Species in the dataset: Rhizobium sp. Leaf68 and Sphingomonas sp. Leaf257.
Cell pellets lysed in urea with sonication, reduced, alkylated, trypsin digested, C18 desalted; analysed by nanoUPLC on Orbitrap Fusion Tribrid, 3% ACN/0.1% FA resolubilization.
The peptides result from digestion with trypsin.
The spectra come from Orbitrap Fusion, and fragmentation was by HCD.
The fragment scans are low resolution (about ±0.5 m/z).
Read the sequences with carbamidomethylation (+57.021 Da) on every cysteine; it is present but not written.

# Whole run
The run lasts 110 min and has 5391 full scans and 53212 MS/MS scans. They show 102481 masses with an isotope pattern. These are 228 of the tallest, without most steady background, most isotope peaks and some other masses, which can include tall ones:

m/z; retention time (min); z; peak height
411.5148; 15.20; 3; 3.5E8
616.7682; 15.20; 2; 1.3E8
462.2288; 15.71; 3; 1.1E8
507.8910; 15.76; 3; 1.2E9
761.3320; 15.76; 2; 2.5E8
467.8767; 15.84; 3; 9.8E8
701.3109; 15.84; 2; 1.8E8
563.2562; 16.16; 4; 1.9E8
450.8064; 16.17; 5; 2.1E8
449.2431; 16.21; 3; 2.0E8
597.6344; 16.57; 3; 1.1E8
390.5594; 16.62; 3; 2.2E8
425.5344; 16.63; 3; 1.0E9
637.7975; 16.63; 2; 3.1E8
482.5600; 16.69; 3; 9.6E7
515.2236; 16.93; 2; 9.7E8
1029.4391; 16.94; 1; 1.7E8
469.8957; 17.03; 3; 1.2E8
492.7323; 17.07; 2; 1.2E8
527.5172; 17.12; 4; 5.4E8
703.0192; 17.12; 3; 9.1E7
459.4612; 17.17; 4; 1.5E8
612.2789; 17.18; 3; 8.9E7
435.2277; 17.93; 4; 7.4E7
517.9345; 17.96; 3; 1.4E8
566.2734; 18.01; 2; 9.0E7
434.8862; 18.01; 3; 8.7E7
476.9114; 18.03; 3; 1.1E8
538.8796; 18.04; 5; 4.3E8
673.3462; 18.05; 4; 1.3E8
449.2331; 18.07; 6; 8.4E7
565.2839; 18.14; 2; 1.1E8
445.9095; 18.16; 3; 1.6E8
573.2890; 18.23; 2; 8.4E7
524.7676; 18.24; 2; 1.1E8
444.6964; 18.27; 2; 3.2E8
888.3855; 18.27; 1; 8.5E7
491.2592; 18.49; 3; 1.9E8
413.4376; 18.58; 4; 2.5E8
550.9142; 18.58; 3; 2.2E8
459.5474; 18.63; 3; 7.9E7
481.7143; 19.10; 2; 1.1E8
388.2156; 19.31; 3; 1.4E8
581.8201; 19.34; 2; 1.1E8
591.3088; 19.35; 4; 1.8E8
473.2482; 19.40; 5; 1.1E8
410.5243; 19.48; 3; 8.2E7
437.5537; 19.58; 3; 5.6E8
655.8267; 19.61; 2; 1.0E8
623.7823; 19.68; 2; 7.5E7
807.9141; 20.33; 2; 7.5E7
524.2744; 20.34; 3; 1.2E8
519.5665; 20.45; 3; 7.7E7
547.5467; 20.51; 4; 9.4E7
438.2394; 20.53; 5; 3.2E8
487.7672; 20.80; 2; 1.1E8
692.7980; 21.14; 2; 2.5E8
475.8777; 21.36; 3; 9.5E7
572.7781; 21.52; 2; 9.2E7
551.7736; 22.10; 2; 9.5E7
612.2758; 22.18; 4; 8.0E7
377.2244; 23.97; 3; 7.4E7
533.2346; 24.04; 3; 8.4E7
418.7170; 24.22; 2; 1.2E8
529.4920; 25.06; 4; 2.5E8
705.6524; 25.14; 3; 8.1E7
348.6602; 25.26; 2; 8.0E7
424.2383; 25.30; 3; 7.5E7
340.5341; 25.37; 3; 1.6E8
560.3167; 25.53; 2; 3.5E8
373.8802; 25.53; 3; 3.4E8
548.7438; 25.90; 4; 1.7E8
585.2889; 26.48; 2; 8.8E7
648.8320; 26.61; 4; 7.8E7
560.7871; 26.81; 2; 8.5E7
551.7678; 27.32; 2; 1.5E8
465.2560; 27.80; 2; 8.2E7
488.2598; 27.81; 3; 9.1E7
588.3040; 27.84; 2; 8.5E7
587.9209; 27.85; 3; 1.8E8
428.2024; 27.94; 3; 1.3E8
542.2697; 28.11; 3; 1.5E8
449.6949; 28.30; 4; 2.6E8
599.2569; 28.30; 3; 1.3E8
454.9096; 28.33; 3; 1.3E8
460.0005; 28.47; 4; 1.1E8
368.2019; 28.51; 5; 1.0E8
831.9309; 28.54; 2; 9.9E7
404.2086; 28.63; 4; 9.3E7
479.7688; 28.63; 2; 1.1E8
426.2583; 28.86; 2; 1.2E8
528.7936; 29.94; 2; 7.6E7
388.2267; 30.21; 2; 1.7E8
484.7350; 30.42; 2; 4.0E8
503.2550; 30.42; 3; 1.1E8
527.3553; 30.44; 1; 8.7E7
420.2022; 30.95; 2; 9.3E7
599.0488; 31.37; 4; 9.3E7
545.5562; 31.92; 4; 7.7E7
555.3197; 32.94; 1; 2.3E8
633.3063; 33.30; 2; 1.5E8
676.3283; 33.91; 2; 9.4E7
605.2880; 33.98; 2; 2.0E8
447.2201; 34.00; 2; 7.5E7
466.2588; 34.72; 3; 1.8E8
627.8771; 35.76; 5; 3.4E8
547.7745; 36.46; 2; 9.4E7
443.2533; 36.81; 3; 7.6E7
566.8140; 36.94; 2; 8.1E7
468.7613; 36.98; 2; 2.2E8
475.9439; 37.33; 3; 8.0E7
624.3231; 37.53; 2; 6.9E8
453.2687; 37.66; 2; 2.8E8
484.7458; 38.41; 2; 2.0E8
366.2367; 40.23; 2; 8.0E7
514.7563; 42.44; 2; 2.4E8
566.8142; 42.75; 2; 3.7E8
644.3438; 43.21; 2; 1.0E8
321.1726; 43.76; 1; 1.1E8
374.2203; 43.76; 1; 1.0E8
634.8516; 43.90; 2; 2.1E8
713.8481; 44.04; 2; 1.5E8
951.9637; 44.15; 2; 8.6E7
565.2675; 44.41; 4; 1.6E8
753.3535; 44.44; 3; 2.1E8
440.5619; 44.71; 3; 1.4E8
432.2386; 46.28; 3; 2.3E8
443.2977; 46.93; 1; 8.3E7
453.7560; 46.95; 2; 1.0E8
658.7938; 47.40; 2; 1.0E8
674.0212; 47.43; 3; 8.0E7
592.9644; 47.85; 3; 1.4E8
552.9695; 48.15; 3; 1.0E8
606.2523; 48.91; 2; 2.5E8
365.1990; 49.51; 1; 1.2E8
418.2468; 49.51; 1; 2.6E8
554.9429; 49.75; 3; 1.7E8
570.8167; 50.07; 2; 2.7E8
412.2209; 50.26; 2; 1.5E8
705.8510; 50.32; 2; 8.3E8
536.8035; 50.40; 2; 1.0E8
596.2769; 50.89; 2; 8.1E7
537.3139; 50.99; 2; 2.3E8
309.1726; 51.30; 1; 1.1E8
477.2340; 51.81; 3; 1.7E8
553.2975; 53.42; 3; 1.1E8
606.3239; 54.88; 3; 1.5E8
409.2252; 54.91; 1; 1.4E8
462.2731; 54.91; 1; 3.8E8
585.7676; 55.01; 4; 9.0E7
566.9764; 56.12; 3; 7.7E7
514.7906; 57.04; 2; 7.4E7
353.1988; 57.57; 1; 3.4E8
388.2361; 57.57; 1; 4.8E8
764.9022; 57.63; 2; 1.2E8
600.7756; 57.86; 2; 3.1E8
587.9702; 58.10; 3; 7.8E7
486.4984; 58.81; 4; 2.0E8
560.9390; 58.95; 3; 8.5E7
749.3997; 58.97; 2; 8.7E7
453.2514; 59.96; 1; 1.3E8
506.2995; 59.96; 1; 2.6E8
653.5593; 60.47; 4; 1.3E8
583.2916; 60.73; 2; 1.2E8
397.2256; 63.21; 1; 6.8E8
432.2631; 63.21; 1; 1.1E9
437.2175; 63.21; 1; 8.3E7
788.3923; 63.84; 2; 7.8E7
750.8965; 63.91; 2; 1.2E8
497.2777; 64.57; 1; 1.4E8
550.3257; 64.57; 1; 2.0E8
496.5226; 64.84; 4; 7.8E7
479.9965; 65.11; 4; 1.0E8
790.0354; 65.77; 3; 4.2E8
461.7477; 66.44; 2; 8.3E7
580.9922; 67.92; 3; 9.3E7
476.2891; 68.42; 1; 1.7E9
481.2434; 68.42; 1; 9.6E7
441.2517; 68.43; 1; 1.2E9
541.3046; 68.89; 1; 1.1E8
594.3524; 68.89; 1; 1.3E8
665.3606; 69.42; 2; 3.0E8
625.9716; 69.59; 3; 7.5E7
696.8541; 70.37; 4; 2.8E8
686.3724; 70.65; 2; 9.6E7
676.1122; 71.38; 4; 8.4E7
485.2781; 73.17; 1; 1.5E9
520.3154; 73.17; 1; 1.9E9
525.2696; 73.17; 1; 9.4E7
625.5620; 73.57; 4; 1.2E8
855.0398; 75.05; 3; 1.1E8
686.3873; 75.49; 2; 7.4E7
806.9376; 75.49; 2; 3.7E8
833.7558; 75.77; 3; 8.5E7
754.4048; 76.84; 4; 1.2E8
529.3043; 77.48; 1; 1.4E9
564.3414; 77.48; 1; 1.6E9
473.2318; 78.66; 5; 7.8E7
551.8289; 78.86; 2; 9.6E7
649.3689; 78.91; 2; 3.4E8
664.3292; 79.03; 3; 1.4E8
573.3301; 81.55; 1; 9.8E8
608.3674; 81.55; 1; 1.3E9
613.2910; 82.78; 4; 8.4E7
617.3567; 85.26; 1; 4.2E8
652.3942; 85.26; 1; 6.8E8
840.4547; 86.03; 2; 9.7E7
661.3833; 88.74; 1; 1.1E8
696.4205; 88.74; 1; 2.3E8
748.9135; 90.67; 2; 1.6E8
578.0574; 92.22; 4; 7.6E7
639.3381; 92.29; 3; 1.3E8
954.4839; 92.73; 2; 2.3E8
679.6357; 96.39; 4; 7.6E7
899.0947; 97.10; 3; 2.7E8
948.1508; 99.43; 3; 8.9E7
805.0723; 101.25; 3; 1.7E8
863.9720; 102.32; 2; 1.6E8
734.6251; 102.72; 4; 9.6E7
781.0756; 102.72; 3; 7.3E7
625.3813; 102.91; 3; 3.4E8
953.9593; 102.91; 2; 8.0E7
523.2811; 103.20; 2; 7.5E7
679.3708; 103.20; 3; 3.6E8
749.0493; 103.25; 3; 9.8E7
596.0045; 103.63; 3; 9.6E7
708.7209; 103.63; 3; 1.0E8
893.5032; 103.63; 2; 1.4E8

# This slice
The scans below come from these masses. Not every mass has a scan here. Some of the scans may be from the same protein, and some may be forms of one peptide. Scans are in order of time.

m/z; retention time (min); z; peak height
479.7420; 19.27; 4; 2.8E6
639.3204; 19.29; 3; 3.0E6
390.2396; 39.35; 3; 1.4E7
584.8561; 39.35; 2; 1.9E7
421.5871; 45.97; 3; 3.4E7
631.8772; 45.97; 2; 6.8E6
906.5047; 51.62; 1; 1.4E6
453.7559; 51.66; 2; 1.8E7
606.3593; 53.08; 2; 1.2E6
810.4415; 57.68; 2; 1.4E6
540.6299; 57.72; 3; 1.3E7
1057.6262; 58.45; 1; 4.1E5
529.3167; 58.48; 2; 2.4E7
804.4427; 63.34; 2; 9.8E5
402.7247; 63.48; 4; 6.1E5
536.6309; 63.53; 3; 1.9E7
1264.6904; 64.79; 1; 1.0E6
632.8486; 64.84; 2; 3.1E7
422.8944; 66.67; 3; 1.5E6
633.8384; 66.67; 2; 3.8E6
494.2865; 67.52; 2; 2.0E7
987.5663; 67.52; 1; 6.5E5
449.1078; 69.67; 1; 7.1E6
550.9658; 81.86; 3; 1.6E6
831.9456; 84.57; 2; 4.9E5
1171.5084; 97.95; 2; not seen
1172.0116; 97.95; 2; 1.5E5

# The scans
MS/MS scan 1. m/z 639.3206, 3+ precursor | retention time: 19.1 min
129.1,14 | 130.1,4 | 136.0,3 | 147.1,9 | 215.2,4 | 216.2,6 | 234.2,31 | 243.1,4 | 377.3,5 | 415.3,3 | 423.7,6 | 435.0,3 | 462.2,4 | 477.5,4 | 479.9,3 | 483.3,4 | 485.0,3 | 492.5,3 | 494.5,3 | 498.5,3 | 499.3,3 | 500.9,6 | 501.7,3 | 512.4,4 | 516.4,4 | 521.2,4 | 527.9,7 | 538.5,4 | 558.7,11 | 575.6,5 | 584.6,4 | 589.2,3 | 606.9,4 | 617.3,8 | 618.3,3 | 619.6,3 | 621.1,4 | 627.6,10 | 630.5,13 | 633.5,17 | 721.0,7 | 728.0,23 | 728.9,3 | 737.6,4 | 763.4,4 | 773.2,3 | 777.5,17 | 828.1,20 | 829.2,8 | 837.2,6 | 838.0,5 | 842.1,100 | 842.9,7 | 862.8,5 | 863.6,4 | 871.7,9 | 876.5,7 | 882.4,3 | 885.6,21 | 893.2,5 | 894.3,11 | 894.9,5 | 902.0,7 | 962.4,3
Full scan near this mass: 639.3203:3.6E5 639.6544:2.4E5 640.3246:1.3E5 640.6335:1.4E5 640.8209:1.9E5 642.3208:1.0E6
Identified fragments:
ion	m/z
y1-H2O	129.1
y1	147.1
a2	215.2
y2-H2O	216.2
y2	234.2
b2	243.1
y4	462.2
b9²⁺	527.9
y15³⁺	558.7
b11²⁺	627.6
p-H2O³⁺	633.5
b13²⁺	728.0
y13²⁺	737.6
b14²⁺	777.5
b15²⁺	842.1
b16²⁺	885.6
y16²⁺	902.0
Best candidate: IEAENANRRAEAEVESK (good)

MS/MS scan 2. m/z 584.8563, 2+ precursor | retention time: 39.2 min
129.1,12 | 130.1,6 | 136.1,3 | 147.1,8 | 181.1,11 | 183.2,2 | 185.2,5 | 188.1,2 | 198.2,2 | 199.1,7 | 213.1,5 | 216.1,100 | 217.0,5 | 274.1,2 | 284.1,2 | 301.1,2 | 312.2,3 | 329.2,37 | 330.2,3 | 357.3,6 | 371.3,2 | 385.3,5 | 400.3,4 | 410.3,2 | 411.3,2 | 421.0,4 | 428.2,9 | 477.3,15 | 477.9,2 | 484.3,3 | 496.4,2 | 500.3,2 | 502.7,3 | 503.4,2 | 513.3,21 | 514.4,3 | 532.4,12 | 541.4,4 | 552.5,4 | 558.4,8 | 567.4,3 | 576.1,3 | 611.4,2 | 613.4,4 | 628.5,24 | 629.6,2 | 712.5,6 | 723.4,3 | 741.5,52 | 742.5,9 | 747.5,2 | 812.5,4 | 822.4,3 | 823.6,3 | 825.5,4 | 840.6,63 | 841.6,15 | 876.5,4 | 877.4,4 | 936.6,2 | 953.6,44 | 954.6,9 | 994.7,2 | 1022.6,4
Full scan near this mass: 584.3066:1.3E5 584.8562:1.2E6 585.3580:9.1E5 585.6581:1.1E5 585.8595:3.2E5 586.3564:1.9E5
Identified fragments:
ion	m/z
y1-H2O	129.1
y1	147.1
a2	188.1
b2-H2O	198.2
b2-NH3	199.1
b2	216.1
b3-NH3	312.2
b3	329.2
y3	357.3
a4	400.3
b4-NH3	411.3
y7²⁺	421.0
b4	428.2
y8²⁺	477.3
y4	513.3
y4 M+1	514.4
y9-H2O²⁺	532.4
y5	628.5
y5 M+1	629.6
y6-H2O	723.4
y6	741.5
y6 M+1	742.5
b7	812.5
y7	840.6
y7 M+1	841.6
y8	953.6
y8 M+1	954.6
b9	1022.6
Best candidate: SQIVLDRPIK (firm)

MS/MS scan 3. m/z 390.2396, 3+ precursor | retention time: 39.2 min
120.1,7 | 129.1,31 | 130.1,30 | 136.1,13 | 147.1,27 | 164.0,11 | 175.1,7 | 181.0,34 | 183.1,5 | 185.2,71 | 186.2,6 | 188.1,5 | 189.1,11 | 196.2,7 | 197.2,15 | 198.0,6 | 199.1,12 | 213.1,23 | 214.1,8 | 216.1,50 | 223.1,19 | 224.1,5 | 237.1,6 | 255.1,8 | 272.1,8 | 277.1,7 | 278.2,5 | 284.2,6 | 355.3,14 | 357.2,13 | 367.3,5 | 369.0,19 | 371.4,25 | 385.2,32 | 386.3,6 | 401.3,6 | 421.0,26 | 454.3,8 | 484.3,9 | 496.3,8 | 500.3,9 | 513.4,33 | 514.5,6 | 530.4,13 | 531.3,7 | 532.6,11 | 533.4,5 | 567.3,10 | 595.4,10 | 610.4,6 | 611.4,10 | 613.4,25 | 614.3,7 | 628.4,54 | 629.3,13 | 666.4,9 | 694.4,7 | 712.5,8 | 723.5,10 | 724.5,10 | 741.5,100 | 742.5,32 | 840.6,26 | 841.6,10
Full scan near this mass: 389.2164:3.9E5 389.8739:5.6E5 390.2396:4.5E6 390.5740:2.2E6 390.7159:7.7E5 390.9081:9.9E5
The same neutral mass as scan 2, at another charge and at about the same time. Recurring here: scan 2's b2, y1, y3, y4, y5, y6, y7 and y7²⁺.
Identified fragments:
ion	m/z
y1-H2O	129.1
y1	147.1
a2	188.1
b2-NH3	199.1
b2	216.1
y3	357.2
y6²⁺	371.4
y7²⁺	421.0
y4-NH3	496.3
y4	513.4
y4 M+1	514.5
y5-H2O	610.4
y5-NH3	611.4
y5	628.4
y5 M+1	629.3
y6-H2O	723.5
y6-NH3	724.5
y6	741.5
y6 M+1	742.5
y7	840.6
y7 M+1	841.6
Best candidate: SQIVLDRPIK (firm)

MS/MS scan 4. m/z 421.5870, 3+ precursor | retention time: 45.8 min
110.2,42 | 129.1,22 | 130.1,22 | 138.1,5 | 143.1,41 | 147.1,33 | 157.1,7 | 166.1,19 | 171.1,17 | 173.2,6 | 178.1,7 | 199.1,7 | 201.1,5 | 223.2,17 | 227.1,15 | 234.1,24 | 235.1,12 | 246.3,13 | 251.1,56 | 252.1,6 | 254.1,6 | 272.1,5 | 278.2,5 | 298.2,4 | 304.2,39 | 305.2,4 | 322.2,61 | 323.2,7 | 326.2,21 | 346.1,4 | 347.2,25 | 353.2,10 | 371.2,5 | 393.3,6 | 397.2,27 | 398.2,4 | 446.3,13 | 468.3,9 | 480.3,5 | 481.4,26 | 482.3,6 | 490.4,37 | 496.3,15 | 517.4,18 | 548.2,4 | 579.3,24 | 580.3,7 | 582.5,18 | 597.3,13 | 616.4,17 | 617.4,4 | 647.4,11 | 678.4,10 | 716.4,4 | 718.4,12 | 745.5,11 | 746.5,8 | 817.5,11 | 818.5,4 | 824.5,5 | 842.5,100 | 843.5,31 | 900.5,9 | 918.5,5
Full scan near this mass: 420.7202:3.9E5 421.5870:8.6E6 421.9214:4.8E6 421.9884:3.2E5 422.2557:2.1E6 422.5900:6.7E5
Identified fragments:
ion	m/z
Imm-H	110.2
y1-H2O	129.1
y1-NH3	130.1
a2	143.1
y1	147.1
b2	171.1
y2	246.3
y3	347.2
a4	393.3
y4	446.3
y9-H2O²⁺	481.4
y9²⁺	490.4
y5	517.4
y11²⁺	582.5
y6	616.4
y6 M+1	617.4
b6	647.4
y7	745.5
b8	817.5
b8 M+1	818.5
y8-H2O	824.5
y8	842.5
y8 M+1	843.5
Best candidate: VALHPEVAVTVK (firm)

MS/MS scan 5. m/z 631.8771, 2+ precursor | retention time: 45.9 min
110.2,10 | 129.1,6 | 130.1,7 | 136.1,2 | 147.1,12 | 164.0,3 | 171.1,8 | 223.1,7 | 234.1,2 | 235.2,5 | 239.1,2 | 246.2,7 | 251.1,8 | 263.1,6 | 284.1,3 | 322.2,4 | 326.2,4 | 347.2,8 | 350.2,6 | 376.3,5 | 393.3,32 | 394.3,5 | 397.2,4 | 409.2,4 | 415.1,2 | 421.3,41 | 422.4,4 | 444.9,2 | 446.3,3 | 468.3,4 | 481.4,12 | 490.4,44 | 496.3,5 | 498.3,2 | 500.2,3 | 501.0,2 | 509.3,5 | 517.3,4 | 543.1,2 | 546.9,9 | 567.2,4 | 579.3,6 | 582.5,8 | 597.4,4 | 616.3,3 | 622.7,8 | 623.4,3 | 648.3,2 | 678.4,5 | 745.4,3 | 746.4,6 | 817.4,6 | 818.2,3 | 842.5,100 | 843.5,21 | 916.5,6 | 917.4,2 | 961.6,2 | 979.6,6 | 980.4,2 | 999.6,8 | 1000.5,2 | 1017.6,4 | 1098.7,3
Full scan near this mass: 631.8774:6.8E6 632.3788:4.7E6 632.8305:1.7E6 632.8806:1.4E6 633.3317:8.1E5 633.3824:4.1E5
Same neutral mass as scan 4, at another charge and at about the same time. Recurring here: that scan's y3, y4, y5, y6, y7, y8, y9²⁺ and y11²⁺.
Identified fragments:
ion	m/z
Imm-H	110.2
y1-H2O	129.1
y1-NH3	130.1
y1	147.1
b2	171.1
y2	246.2
b3	284.1
y3	347.2
a4	393.3
b4	421.3
b4 M+1	422.4
y4	446.3
y9-H2O²⁺	481.4
y9²⁺	490.4
y5	517.3
y10²⁺	546.9
y11²⁺	582.5
y6	616.3
y7	745.4
b7	746.4
b8	817.4
y8	842.5
y8 M+1	843.5
b9	916.5
b9 M+1	917.4
y9-H2O	961.6
y9	979.6
y9 M+1	980.4
b10-H2O	999.6
b10	1017.6
b11-H2O	1098.7
Best candidate: VALHPEVAVTVK (firm)

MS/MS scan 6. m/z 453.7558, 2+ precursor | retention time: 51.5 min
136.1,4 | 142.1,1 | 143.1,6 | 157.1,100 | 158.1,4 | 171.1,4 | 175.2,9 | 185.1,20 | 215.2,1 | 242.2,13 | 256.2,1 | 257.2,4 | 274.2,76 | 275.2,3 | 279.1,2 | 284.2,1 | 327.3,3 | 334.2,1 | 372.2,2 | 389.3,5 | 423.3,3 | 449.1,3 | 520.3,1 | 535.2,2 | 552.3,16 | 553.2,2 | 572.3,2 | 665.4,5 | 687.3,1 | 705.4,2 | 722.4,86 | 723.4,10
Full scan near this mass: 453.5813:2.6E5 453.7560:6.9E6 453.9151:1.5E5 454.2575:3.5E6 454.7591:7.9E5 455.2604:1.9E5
Identified fragments:
ion	m/z
Imm-Y	136.1
a2 or y1-H2O	157.1
y1	175.2
b2	185.1
b3	242.2
y2-NH3	257.2
y2	274.2
a4	327.3
y3	389.3
y4	552.3
y4 M+1	553.2
y5	665.4
y6-NH3	705.4
y6	722.4
y6 M+1	723.4
Best candidate: AIGLYDVR (firm)

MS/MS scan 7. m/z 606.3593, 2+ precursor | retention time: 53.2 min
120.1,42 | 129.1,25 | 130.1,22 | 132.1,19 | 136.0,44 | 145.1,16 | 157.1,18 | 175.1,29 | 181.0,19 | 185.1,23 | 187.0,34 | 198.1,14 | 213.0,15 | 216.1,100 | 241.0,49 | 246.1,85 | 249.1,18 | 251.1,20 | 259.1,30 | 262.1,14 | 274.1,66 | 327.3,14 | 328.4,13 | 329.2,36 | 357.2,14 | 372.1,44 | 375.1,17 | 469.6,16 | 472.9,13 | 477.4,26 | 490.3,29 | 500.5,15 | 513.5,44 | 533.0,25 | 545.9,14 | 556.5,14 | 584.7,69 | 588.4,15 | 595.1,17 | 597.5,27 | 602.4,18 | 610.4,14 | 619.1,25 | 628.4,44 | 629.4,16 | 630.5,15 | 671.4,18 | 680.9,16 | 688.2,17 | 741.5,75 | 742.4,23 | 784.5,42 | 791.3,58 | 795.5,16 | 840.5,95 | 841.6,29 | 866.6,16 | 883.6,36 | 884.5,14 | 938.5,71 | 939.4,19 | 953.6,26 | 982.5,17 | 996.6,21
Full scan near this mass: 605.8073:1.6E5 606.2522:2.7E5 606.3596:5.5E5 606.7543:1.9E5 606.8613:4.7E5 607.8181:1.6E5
Relative to scan 2, this peptide measures about 43.01 Da heavier. Recurring here: scan 2's y3, y4, y5, y6, y7 and y8. Shifted by that mass: that scan's b2 to 259.1, b3 to 372.1.
Identified fragments:
ion	m/z
y1-H2O	129.1
b2-H2O	241.0
b2	259.1
y3	357.2
b3	372.1
y4	513.5
p-H2O²⁺	597.5
y5-H2O	610.4
y5	628.4
y5 M+1	629.4
a6	671.4
y6	741.5
y6 M+1	742.4
y7	840.5
y7 M+1	841.6
y8	953.6
Best candidate: (+43.01)-SQIVLDRPIK (fair)

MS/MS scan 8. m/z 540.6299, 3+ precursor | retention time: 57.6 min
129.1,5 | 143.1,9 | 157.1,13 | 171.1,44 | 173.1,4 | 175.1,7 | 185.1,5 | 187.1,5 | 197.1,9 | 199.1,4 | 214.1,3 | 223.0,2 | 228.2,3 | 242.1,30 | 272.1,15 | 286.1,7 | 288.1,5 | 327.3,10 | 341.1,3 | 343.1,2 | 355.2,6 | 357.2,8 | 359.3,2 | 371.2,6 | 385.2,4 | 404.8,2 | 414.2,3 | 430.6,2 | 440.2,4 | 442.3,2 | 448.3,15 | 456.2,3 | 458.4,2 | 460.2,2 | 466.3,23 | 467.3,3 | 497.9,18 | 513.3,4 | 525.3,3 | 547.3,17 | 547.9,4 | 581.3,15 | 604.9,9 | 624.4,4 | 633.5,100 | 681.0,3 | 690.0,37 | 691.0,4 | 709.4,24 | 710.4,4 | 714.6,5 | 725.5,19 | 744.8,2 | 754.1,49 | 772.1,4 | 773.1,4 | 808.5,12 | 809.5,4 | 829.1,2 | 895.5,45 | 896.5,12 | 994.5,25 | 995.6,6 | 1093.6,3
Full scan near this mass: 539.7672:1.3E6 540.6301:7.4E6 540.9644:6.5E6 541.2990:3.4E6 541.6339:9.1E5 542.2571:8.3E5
Identified fragments:
ion	m/z
a2	143.1
y1-H2O	157.1
b2	171.1
y1	175.1
a3	214.1
y2-H2O	228.2
b3	242.1
a4	327.3
b4	355.2
y7²⁺	404.8
y8²⁺ or y4-H2O	448.3
y4	466.3
y4 M+1	467.3
y9²⁺	497.9
y10²⁺	547.3
y5	581.3
y11²⁺	604.9
y12²⁺	633.5
y13²⁺	690.0
y6	709.4
y6 M+1	710.4
y14²⁺ or b8	725.5
y15²⁺	754.1
y7	808.5
y7 M+1	809.5
y8	895.5
y8 M+1	896.5
y9	994.5
y9 M+1	995.6
y10	1093.6
Best candidate: LGAIGDVVSVKDGYAR (firm)

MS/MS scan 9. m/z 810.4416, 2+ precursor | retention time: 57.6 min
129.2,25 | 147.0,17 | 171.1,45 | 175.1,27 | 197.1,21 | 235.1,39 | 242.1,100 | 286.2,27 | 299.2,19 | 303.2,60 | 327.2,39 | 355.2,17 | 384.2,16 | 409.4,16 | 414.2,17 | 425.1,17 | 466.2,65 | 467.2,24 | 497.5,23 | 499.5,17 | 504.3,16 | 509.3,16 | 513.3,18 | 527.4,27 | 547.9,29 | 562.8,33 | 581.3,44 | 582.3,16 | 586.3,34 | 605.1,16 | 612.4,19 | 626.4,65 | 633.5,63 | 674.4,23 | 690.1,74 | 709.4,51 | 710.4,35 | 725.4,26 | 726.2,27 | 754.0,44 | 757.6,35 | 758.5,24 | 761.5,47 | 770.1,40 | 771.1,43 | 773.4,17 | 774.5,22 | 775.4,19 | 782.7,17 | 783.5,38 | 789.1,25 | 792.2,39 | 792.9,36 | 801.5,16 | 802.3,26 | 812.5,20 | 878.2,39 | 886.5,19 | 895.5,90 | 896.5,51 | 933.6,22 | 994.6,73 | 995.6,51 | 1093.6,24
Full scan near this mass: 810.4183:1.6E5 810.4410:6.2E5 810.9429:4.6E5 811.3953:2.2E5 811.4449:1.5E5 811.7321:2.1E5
Same neutral mass as scan 8, at another charge and at about the same time. Shared peaks include scan 8's y6, y8, y9, y10, y11²⁺, y12²⁺, y13²⁺ and y15²⁺.
Identified fragments:
ion	m/z
b2	171.1
y1	175.1
b3	242.1
a4	327.2
b4	355.2
a5	384.2
y3	409.4
y4	466.2
y4 M+1	467.2
b6-H2O	509.3
b6	527.4
y5	581.3
y5 M+1	582.3
y11²⁺	605.1
b7	626.4
y12²⁺	633.5
y13²⁺	690.1
y6	709.4
b8 or y14²⁺	725.4
y15²⁺	754.0
p-H2O²⁺	801.5
b9	812.5
y8	895.5
y8 M+1	896.5
y9	994.6
y9 M+1	995.6
y10	1093.6
Best candidate: LGAIGDVVSVKDGYAR (firm)

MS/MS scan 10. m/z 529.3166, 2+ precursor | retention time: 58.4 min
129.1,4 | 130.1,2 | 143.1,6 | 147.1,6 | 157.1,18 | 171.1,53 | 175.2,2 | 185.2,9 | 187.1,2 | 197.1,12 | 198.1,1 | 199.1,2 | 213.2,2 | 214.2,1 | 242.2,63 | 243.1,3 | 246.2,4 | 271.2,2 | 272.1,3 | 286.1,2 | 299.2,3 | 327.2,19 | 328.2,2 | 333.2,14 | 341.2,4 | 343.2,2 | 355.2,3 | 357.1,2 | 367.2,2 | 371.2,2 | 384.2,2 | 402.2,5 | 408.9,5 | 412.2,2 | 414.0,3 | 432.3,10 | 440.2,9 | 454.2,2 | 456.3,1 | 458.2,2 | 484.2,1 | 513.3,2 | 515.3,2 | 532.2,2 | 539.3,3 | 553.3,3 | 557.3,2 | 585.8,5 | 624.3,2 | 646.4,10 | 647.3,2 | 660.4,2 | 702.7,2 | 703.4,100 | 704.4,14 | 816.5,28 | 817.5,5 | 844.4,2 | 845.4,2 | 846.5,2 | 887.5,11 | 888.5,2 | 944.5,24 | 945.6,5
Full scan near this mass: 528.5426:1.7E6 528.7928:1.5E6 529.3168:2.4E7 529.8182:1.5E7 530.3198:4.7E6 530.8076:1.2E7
Compared with scan 8, this peptide measures about 562.25 Da lighter. The peaks in common include scan 8's b2, b3 and b4. Moved by the same mass, divided by the ion's charge: that scan's y6 to 147.1 (y1 here), y7 to 246.2 (y2 here), y8 to 333.2 (y3 here), y9 to 432.3 (y4 here), y13²⁺ to 408.9 (y8²⁺ here).
Identified fragments:
ion	m/z
y1-H2O	129.1
a2	143.1
y1	147.1
b2	171.1
b3	242.2
y2	246.2
a4	327.2
y3	333.2
b4	355.2
y8²⁺	408.9
y4	432.3
y6	646.4
y6 M+1	647.3
y7	703.4
y7 M+1	704.4
y8	816.5
y8 M+1	817.5
y9	887.5
y9 M+1	888.5
y10	944.5
y10 M+1	945.6
Best candidate: LGAIGDVVSVK (firm)

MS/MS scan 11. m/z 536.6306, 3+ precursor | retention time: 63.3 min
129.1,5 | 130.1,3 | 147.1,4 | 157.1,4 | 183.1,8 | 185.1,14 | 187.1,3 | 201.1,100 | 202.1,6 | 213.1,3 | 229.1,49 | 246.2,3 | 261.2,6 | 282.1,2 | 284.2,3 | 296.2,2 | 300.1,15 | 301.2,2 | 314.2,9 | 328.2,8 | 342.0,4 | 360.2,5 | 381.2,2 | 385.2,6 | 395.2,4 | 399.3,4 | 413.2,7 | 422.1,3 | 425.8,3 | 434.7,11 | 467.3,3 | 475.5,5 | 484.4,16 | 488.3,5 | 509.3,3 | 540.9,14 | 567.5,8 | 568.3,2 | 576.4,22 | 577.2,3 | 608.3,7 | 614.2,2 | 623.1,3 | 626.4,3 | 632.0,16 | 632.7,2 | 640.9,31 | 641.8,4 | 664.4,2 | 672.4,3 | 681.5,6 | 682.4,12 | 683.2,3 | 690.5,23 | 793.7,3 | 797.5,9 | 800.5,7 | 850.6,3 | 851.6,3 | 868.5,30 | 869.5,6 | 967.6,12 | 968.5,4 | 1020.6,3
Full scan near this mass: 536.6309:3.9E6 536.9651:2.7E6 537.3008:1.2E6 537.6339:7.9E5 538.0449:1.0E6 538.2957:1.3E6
Identified fragments:
ion	m/z
y1-H2O	129.1
y1	147.1
a2	201.1
b2	229.1
y2	261.2
a3	300.1
b3	328.2
y3	360.2
y7²⁺	399.3
y8²⁺	434.7
y9²⁺	484.4
y4	488.3
y10²⁺	540.9
y11-H2O²⁺	567.5
y11²⁺	576.4
y12-H2O²⁺	632.0
y12²⁺	640.9
y6-H2O	664.4
y6	682.4
y6 M+1	683.2
y13²⁺	690.5
y7	797.5
y8	868.5
y8 M+1	869.5
y9	967.6
y9 M+1	968.5
Best candidate: DLVEALVADGHKVNK (firm)

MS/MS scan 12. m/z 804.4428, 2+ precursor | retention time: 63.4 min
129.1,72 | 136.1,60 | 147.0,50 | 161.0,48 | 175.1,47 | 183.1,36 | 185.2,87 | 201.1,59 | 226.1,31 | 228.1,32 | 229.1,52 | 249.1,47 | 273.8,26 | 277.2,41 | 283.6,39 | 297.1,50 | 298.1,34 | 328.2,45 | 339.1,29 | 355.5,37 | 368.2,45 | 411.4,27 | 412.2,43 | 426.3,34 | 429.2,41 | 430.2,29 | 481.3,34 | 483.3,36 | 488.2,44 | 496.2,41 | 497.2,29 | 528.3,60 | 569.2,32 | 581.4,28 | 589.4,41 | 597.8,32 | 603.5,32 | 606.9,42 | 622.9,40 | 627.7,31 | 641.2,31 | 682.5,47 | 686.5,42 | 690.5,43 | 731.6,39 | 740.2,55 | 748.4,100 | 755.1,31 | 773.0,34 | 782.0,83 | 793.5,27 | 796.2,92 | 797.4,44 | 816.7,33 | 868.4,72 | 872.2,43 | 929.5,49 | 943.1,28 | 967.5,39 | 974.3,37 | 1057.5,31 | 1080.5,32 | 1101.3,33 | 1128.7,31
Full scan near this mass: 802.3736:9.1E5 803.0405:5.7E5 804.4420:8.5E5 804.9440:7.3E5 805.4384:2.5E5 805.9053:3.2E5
The same neutral mass as scan 11, at another charge and at about the same time. Recurring here: that scan's b3, y1, y4, y6, y7, y8, y9 and y13²⁺.
Identified fragments:
ion	m/z
y1-H2O	129.1
y1	147.0
a2	201.1
b2	229.1
b3	328.2
y4	488.2
b5	528.3
y6	682.5
y13²⁺	690.5
b8-H2O	793.5
y7	797.4
y8	868.4
y9	967.5
y10	1080.5
Best candidate: DLVEALVADGHKVNK (firm)

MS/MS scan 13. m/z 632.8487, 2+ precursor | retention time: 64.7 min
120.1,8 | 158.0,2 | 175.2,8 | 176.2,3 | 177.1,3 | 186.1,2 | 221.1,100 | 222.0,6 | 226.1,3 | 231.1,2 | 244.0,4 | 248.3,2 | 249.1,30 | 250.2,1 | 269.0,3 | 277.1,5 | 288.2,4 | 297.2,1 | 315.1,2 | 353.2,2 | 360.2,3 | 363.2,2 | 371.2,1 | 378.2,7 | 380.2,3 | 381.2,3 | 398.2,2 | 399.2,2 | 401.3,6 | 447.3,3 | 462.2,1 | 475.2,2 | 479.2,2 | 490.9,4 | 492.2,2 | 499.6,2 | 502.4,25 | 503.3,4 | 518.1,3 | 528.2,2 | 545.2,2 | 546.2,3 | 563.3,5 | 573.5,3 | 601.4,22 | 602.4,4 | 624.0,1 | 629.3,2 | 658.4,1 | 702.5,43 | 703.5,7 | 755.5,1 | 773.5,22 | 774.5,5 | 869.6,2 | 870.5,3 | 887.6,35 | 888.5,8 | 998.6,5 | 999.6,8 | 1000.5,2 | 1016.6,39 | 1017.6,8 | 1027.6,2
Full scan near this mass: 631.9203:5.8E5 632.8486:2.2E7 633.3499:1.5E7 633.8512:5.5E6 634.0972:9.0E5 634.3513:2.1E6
Identified fragments:
ion	m/z
Imm-F	120.1
y1	175.2
a2	221.1
b2-H2O	231.1
b2	249.1
y2	288.2
b3-H2O	360.2
b3	378.2
y3	401.3
b4-NH3	475.2
b4	492.2
y4	502.4
y4 M+1	503.3
b5-H2O	545.2
b5-NH3	546.2
b5	563.3
y5	601.4
y5 M+1	602.4
y6	702.5
y6 M+1	703.5
y7	773.5
y7 M+1	774.5
y8-H2O	869.6
y8-NH3	870.5
y8	887.6
y8 M+1	888.5
y9-H2O	998.6
y9-NH3	999.6
y9-NH3 M+1	1000.5
y9	1016.6
y9 M+1	1017.6
Best candidate: TFENATVTLIR (firm)

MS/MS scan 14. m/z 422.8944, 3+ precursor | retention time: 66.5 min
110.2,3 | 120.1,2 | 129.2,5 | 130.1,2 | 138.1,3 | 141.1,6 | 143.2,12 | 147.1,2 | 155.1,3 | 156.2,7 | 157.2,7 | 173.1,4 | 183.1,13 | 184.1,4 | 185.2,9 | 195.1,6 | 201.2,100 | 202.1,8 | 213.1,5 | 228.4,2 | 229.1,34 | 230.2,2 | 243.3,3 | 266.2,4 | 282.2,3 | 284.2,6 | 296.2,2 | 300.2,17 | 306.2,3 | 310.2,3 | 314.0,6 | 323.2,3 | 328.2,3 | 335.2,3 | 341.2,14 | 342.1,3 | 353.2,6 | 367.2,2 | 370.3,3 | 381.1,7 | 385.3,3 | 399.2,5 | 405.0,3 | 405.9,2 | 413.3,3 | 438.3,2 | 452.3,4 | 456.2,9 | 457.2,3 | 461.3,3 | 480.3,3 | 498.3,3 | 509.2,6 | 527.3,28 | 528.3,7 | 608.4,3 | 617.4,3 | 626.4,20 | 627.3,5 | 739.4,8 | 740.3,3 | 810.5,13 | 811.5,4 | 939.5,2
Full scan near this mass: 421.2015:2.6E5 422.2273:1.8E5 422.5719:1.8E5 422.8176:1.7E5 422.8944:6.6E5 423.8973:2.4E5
Against scan 11, this peptide measures about 341.21 Da lighter. Shared peaks include scan 11's b2, b3 and y1. Moved by the same mass, divided by the ion's charge: scan 11's y6 to 341.2 (y3 here), y7 to 456.2 (y4 here), y8 to 527.3 (y5 here), y9 to 626.4 (y6 here), y10²⁺ to 370.3 (y7²⁺ here).
Identified fragments:
ion	m/z
y1-H2O	129.2
y1	147.1
a2	201.2
b2	229.1
y2	284.2
a3	300.2
b3-H2O	310.2
y3-H2O	323.2
b3	328.2
y3	341.2
y7²⁺	370.3
y4	456.2
y5-H2O	509.2
y5	527.3
y6	626.4
y6 M+1	627.3
y7	739.4
y8	810.5
y9	939.5
Best candidate: DLVEALVADGHK (firm)

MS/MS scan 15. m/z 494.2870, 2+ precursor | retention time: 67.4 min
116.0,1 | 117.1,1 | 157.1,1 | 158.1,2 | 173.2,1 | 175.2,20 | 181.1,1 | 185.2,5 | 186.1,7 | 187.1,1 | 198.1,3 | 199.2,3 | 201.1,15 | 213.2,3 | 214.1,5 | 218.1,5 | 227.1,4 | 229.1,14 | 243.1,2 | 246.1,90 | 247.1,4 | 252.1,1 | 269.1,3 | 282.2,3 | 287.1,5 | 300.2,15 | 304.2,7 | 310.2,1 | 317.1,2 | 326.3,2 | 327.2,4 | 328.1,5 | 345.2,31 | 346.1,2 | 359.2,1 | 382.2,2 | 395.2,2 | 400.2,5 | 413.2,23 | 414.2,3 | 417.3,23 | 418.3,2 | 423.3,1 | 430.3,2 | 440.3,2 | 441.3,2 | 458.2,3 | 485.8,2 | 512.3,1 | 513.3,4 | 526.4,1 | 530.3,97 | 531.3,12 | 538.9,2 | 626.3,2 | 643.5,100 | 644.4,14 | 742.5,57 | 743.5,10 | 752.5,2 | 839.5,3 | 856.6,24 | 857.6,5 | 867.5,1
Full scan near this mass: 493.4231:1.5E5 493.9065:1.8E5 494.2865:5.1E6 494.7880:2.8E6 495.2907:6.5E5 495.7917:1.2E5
Identified fragments:
ion	m/z
y1	175.2
a2	218.1
b2-NH3	229.1
b2	246.1
y2-NH3	287.1
y2	304.2
a3	317.1
b3-H2O	327.2
b3-NH3	328.1
b3	345.2
y3-NH3	400.2
y3	417.3
y3 M+1	418.3
a4	430.3
b4-H2O	440.3
b4	458.2
y4-NH3	513.3
y4	530.3
y4 M+1	531.3
y5	643.5
y5 M+1	644.4
y6	742.5
y6 M+1	743.5
y7-NH3	839.5
y7	856.6
y7 M+1	857.6
Best candidate: MNVILLER (firm)

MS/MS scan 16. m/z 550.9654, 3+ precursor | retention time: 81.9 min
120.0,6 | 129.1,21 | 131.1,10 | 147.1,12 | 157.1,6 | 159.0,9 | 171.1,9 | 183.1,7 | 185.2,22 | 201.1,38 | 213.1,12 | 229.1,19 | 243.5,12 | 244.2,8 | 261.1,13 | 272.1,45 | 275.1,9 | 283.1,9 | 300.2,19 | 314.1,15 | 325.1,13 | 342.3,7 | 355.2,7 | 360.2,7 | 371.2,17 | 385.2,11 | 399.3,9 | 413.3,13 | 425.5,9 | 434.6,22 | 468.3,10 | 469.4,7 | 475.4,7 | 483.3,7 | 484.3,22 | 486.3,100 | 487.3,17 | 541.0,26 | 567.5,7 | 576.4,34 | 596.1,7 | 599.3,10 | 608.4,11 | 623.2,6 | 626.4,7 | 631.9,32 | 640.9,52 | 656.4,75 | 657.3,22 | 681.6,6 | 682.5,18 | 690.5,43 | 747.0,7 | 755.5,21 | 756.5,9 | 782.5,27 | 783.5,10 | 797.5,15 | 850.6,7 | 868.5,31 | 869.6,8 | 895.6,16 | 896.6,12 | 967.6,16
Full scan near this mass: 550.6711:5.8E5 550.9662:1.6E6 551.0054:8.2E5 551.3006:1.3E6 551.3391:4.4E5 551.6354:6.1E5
Relative to scan 12, this peptide measures about 43.00 Da heavier. Recurring here: scan 12's y1, y6, y7, y8, y9 and y13²⁺. Shifted by that mass: that scan's b2 to 272.1, b3 to 371.2.
Identified fragments:
ion	m/z
y1-H2O	129.1
a1	131.1
y1	147.1
b1	159.0
y2	261.1
b2	272.1
y3	360.2
b3	371.2
y7²⁺	399.3
y9-H2O²⁺	475.4
y9²⁺	484.3
y10²⁺	541.0
y11-H2O²⁺	567.5
y11²⁺	576.4
y5-NH3	608.4
y12-H2O²⁺	631.9
y12²⁺	640.9
a6	656.4
y13-H2O²⁺	681.6
y6	682.5
y13²⁺	690.5
y14²⁺	747.0
y7	797.5
y8	868.5
y8 M+1	869.6
y9	967.6
Best candidate: (+43.01)-DLVEALVADGHKVNK (fair)

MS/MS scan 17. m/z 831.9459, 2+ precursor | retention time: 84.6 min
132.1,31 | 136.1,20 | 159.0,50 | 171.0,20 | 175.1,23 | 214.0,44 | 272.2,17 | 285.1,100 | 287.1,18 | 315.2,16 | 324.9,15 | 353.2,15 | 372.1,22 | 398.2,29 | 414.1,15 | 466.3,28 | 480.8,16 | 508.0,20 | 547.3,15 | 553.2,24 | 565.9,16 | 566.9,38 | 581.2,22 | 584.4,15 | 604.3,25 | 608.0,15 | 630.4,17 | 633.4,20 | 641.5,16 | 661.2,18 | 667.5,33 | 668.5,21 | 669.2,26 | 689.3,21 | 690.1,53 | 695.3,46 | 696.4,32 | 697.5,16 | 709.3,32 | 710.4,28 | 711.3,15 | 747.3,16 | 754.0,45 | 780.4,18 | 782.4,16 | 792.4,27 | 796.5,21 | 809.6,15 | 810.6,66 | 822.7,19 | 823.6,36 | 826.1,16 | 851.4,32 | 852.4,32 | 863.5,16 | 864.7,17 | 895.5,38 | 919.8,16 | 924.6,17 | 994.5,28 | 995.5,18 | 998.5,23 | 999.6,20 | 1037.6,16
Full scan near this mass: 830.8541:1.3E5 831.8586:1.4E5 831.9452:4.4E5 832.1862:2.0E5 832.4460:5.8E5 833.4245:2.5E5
Relative to scan 9, the neutral mass is about 43.01 Da heavier. Recurring here: scan 9's y4, y5, y6, y8, y9, y12²⁺, y13²⁺ and y15²⁺. Moved by the same mass: scan 9's b2 to 214.0, b3 to 285.1, b4 to 398.2, b7 to 669.2.
Identified fragments:
ion	m/z
Imm-Y	136.1
y1	175.1
b2	214.0
b3	285.1
b4	398.2
y4	466.3
y10²⁺	547.3
y5	581.2
y12²⁺	633.4
a7	641.5
b7	669.2
y13²⁺	690.1
y6	709.3
y15²⁺	754.0
y8	895.5
y9	994.5
y9 M+1	995.5
Best candidate: (+43.01)-LGAIGDVVSVKDGYAR (good)

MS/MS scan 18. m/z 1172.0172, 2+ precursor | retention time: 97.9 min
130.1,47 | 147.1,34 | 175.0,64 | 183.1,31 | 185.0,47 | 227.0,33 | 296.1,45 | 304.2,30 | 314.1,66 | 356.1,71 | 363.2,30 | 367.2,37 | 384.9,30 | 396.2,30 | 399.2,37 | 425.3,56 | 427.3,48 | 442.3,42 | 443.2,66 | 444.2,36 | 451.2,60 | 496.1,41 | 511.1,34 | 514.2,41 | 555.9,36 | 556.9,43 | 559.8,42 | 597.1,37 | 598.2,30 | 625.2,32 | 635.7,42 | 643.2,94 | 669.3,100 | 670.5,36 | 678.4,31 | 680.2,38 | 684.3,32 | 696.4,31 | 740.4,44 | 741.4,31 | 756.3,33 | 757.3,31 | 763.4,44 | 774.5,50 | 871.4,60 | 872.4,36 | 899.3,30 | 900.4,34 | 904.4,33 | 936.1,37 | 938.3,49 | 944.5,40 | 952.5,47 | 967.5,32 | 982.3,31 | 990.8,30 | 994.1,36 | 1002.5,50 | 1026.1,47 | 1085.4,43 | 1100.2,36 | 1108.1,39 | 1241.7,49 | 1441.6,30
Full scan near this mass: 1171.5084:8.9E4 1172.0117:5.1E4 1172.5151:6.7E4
Identified fragments:
ion	m/z
y1	175.0
b2	185.0
b3-H2O	296.1
y2	304.2
b3	314.1
b4	443.2
y3	451.2
b5	514.2
b6-H2O	625.2
b6	643.2
y5	669.3
y6	740.4
y7	871.4
y7 M+1	872.4
y9	1085.4
y11	1241.7
Best candidate: SPEEAEMQAQGVDVMASMFER at M+1 (good)

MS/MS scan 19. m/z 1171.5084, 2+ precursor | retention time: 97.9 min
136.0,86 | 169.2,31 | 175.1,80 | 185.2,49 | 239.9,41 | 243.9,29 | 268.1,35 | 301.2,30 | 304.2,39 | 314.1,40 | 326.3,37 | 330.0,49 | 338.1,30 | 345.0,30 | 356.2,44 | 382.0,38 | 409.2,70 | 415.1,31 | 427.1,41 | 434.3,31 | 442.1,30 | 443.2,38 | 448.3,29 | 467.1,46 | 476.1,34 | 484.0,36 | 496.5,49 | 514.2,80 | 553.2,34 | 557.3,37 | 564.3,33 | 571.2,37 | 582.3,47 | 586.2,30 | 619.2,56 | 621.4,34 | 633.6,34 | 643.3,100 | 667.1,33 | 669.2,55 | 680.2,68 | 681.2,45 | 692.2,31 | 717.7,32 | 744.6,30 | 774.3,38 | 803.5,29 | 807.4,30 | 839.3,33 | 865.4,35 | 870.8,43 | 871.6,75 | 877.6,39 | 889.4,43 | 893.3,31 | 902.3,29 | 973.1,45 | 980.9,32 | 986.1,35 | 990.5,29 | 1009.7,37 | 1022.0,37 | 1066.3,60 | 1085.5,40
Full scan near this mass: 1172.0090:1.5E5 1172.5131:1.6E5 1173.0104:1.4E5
Identified fragments:
ion	m/z
y1	175.1
b2	185.2
y2	304.2
b3	314.1
b4	443.2
b5	514.2
y4	582.3
y11²⁺	621.4
b6	643.3
y5	669.2
b7	774.3
b8	902.3
y9	1085.5
Best candidate: SPEEAEMQAQGVDVMASMFER (firm)

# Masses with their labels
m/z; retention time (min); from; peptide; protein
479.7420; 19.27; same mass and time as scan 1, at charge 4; IEAENANRRAEAEVESK; rplI
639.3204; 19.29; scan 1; IEAENANRRAEAEVESK; rplI
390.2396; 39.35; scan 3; SQIVLDRPIK; rplI
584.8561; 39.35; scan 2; SQIVLDRPIK; rplI
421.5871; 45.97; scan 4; VALHPEVAVTVK; rplI
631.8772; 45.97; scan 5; VALHPEVAVTVK; rplI
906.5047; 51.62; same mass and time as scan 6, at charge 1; AIGLYDVR; rplI
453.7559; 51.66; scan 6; AIGLYDVR; rplI
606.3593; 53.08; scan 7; (+43.01)-SQIVLDRPIK (uncertain); rplI, if the peptide is right
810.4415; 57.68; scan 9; LGAIGDVVSVKDGYAR; rplI
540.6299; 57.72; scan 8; LGAIGDVVSVKDGYAR; rplI
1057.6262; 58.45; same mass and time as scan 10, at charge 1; LGAIGDVVSVK; rplI
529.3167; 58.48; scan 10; LGAIGDVVSVK; rplI
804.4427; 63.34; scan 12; DLVEALVADGHKVNK; rplI
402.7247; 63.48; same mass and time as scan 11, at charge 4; DLVEALVADGHKVNK; rplI
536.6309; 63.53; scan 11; DLVEALVADGHKVNK; rplI
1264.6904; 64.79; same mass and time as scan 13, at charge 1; TFENATVTLIR; rplI
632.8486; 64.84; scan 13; TFENATVTLIR; rplI
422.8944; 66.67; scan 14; DLVEALVADGHK; rplI
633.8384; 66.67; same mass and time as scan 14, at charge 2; DLVEALVADGHK; rplI
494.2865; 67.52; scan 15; MNVILLER; rplI
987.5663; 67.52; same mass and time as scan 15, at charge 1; MNVILLER; rplI
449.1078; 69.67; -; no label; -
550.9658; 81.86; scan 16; (+43.01)-DLVEALVADGHKVNK (uncertain); rplI, if the peptide is right
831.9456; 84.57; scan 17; (+43.01)-LGAIGDVVSVKDGYAR; rplI
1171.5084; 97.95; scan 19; SPEEAEMQAQGVDVMASMFER; rplI
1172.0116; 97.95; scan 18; SPEEAEMQAQGVDVMASMFER at M+1; rplI

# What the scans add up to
- Scans 1, 2, 3, 4, 5, 6, 8, 9, 10, 11, 12, 13, 14, 15, 17, 18 and 19: 11 peptides of Large ribosomal subunit protein bL9 (rplI, A0ABU5LP21, Sphingomonas sanguinis). These scans cover residues 1-8, 12-27, 54-81, 97-141 and 147-167 of its 197 residues. Scans 7 and 16 may belong here too.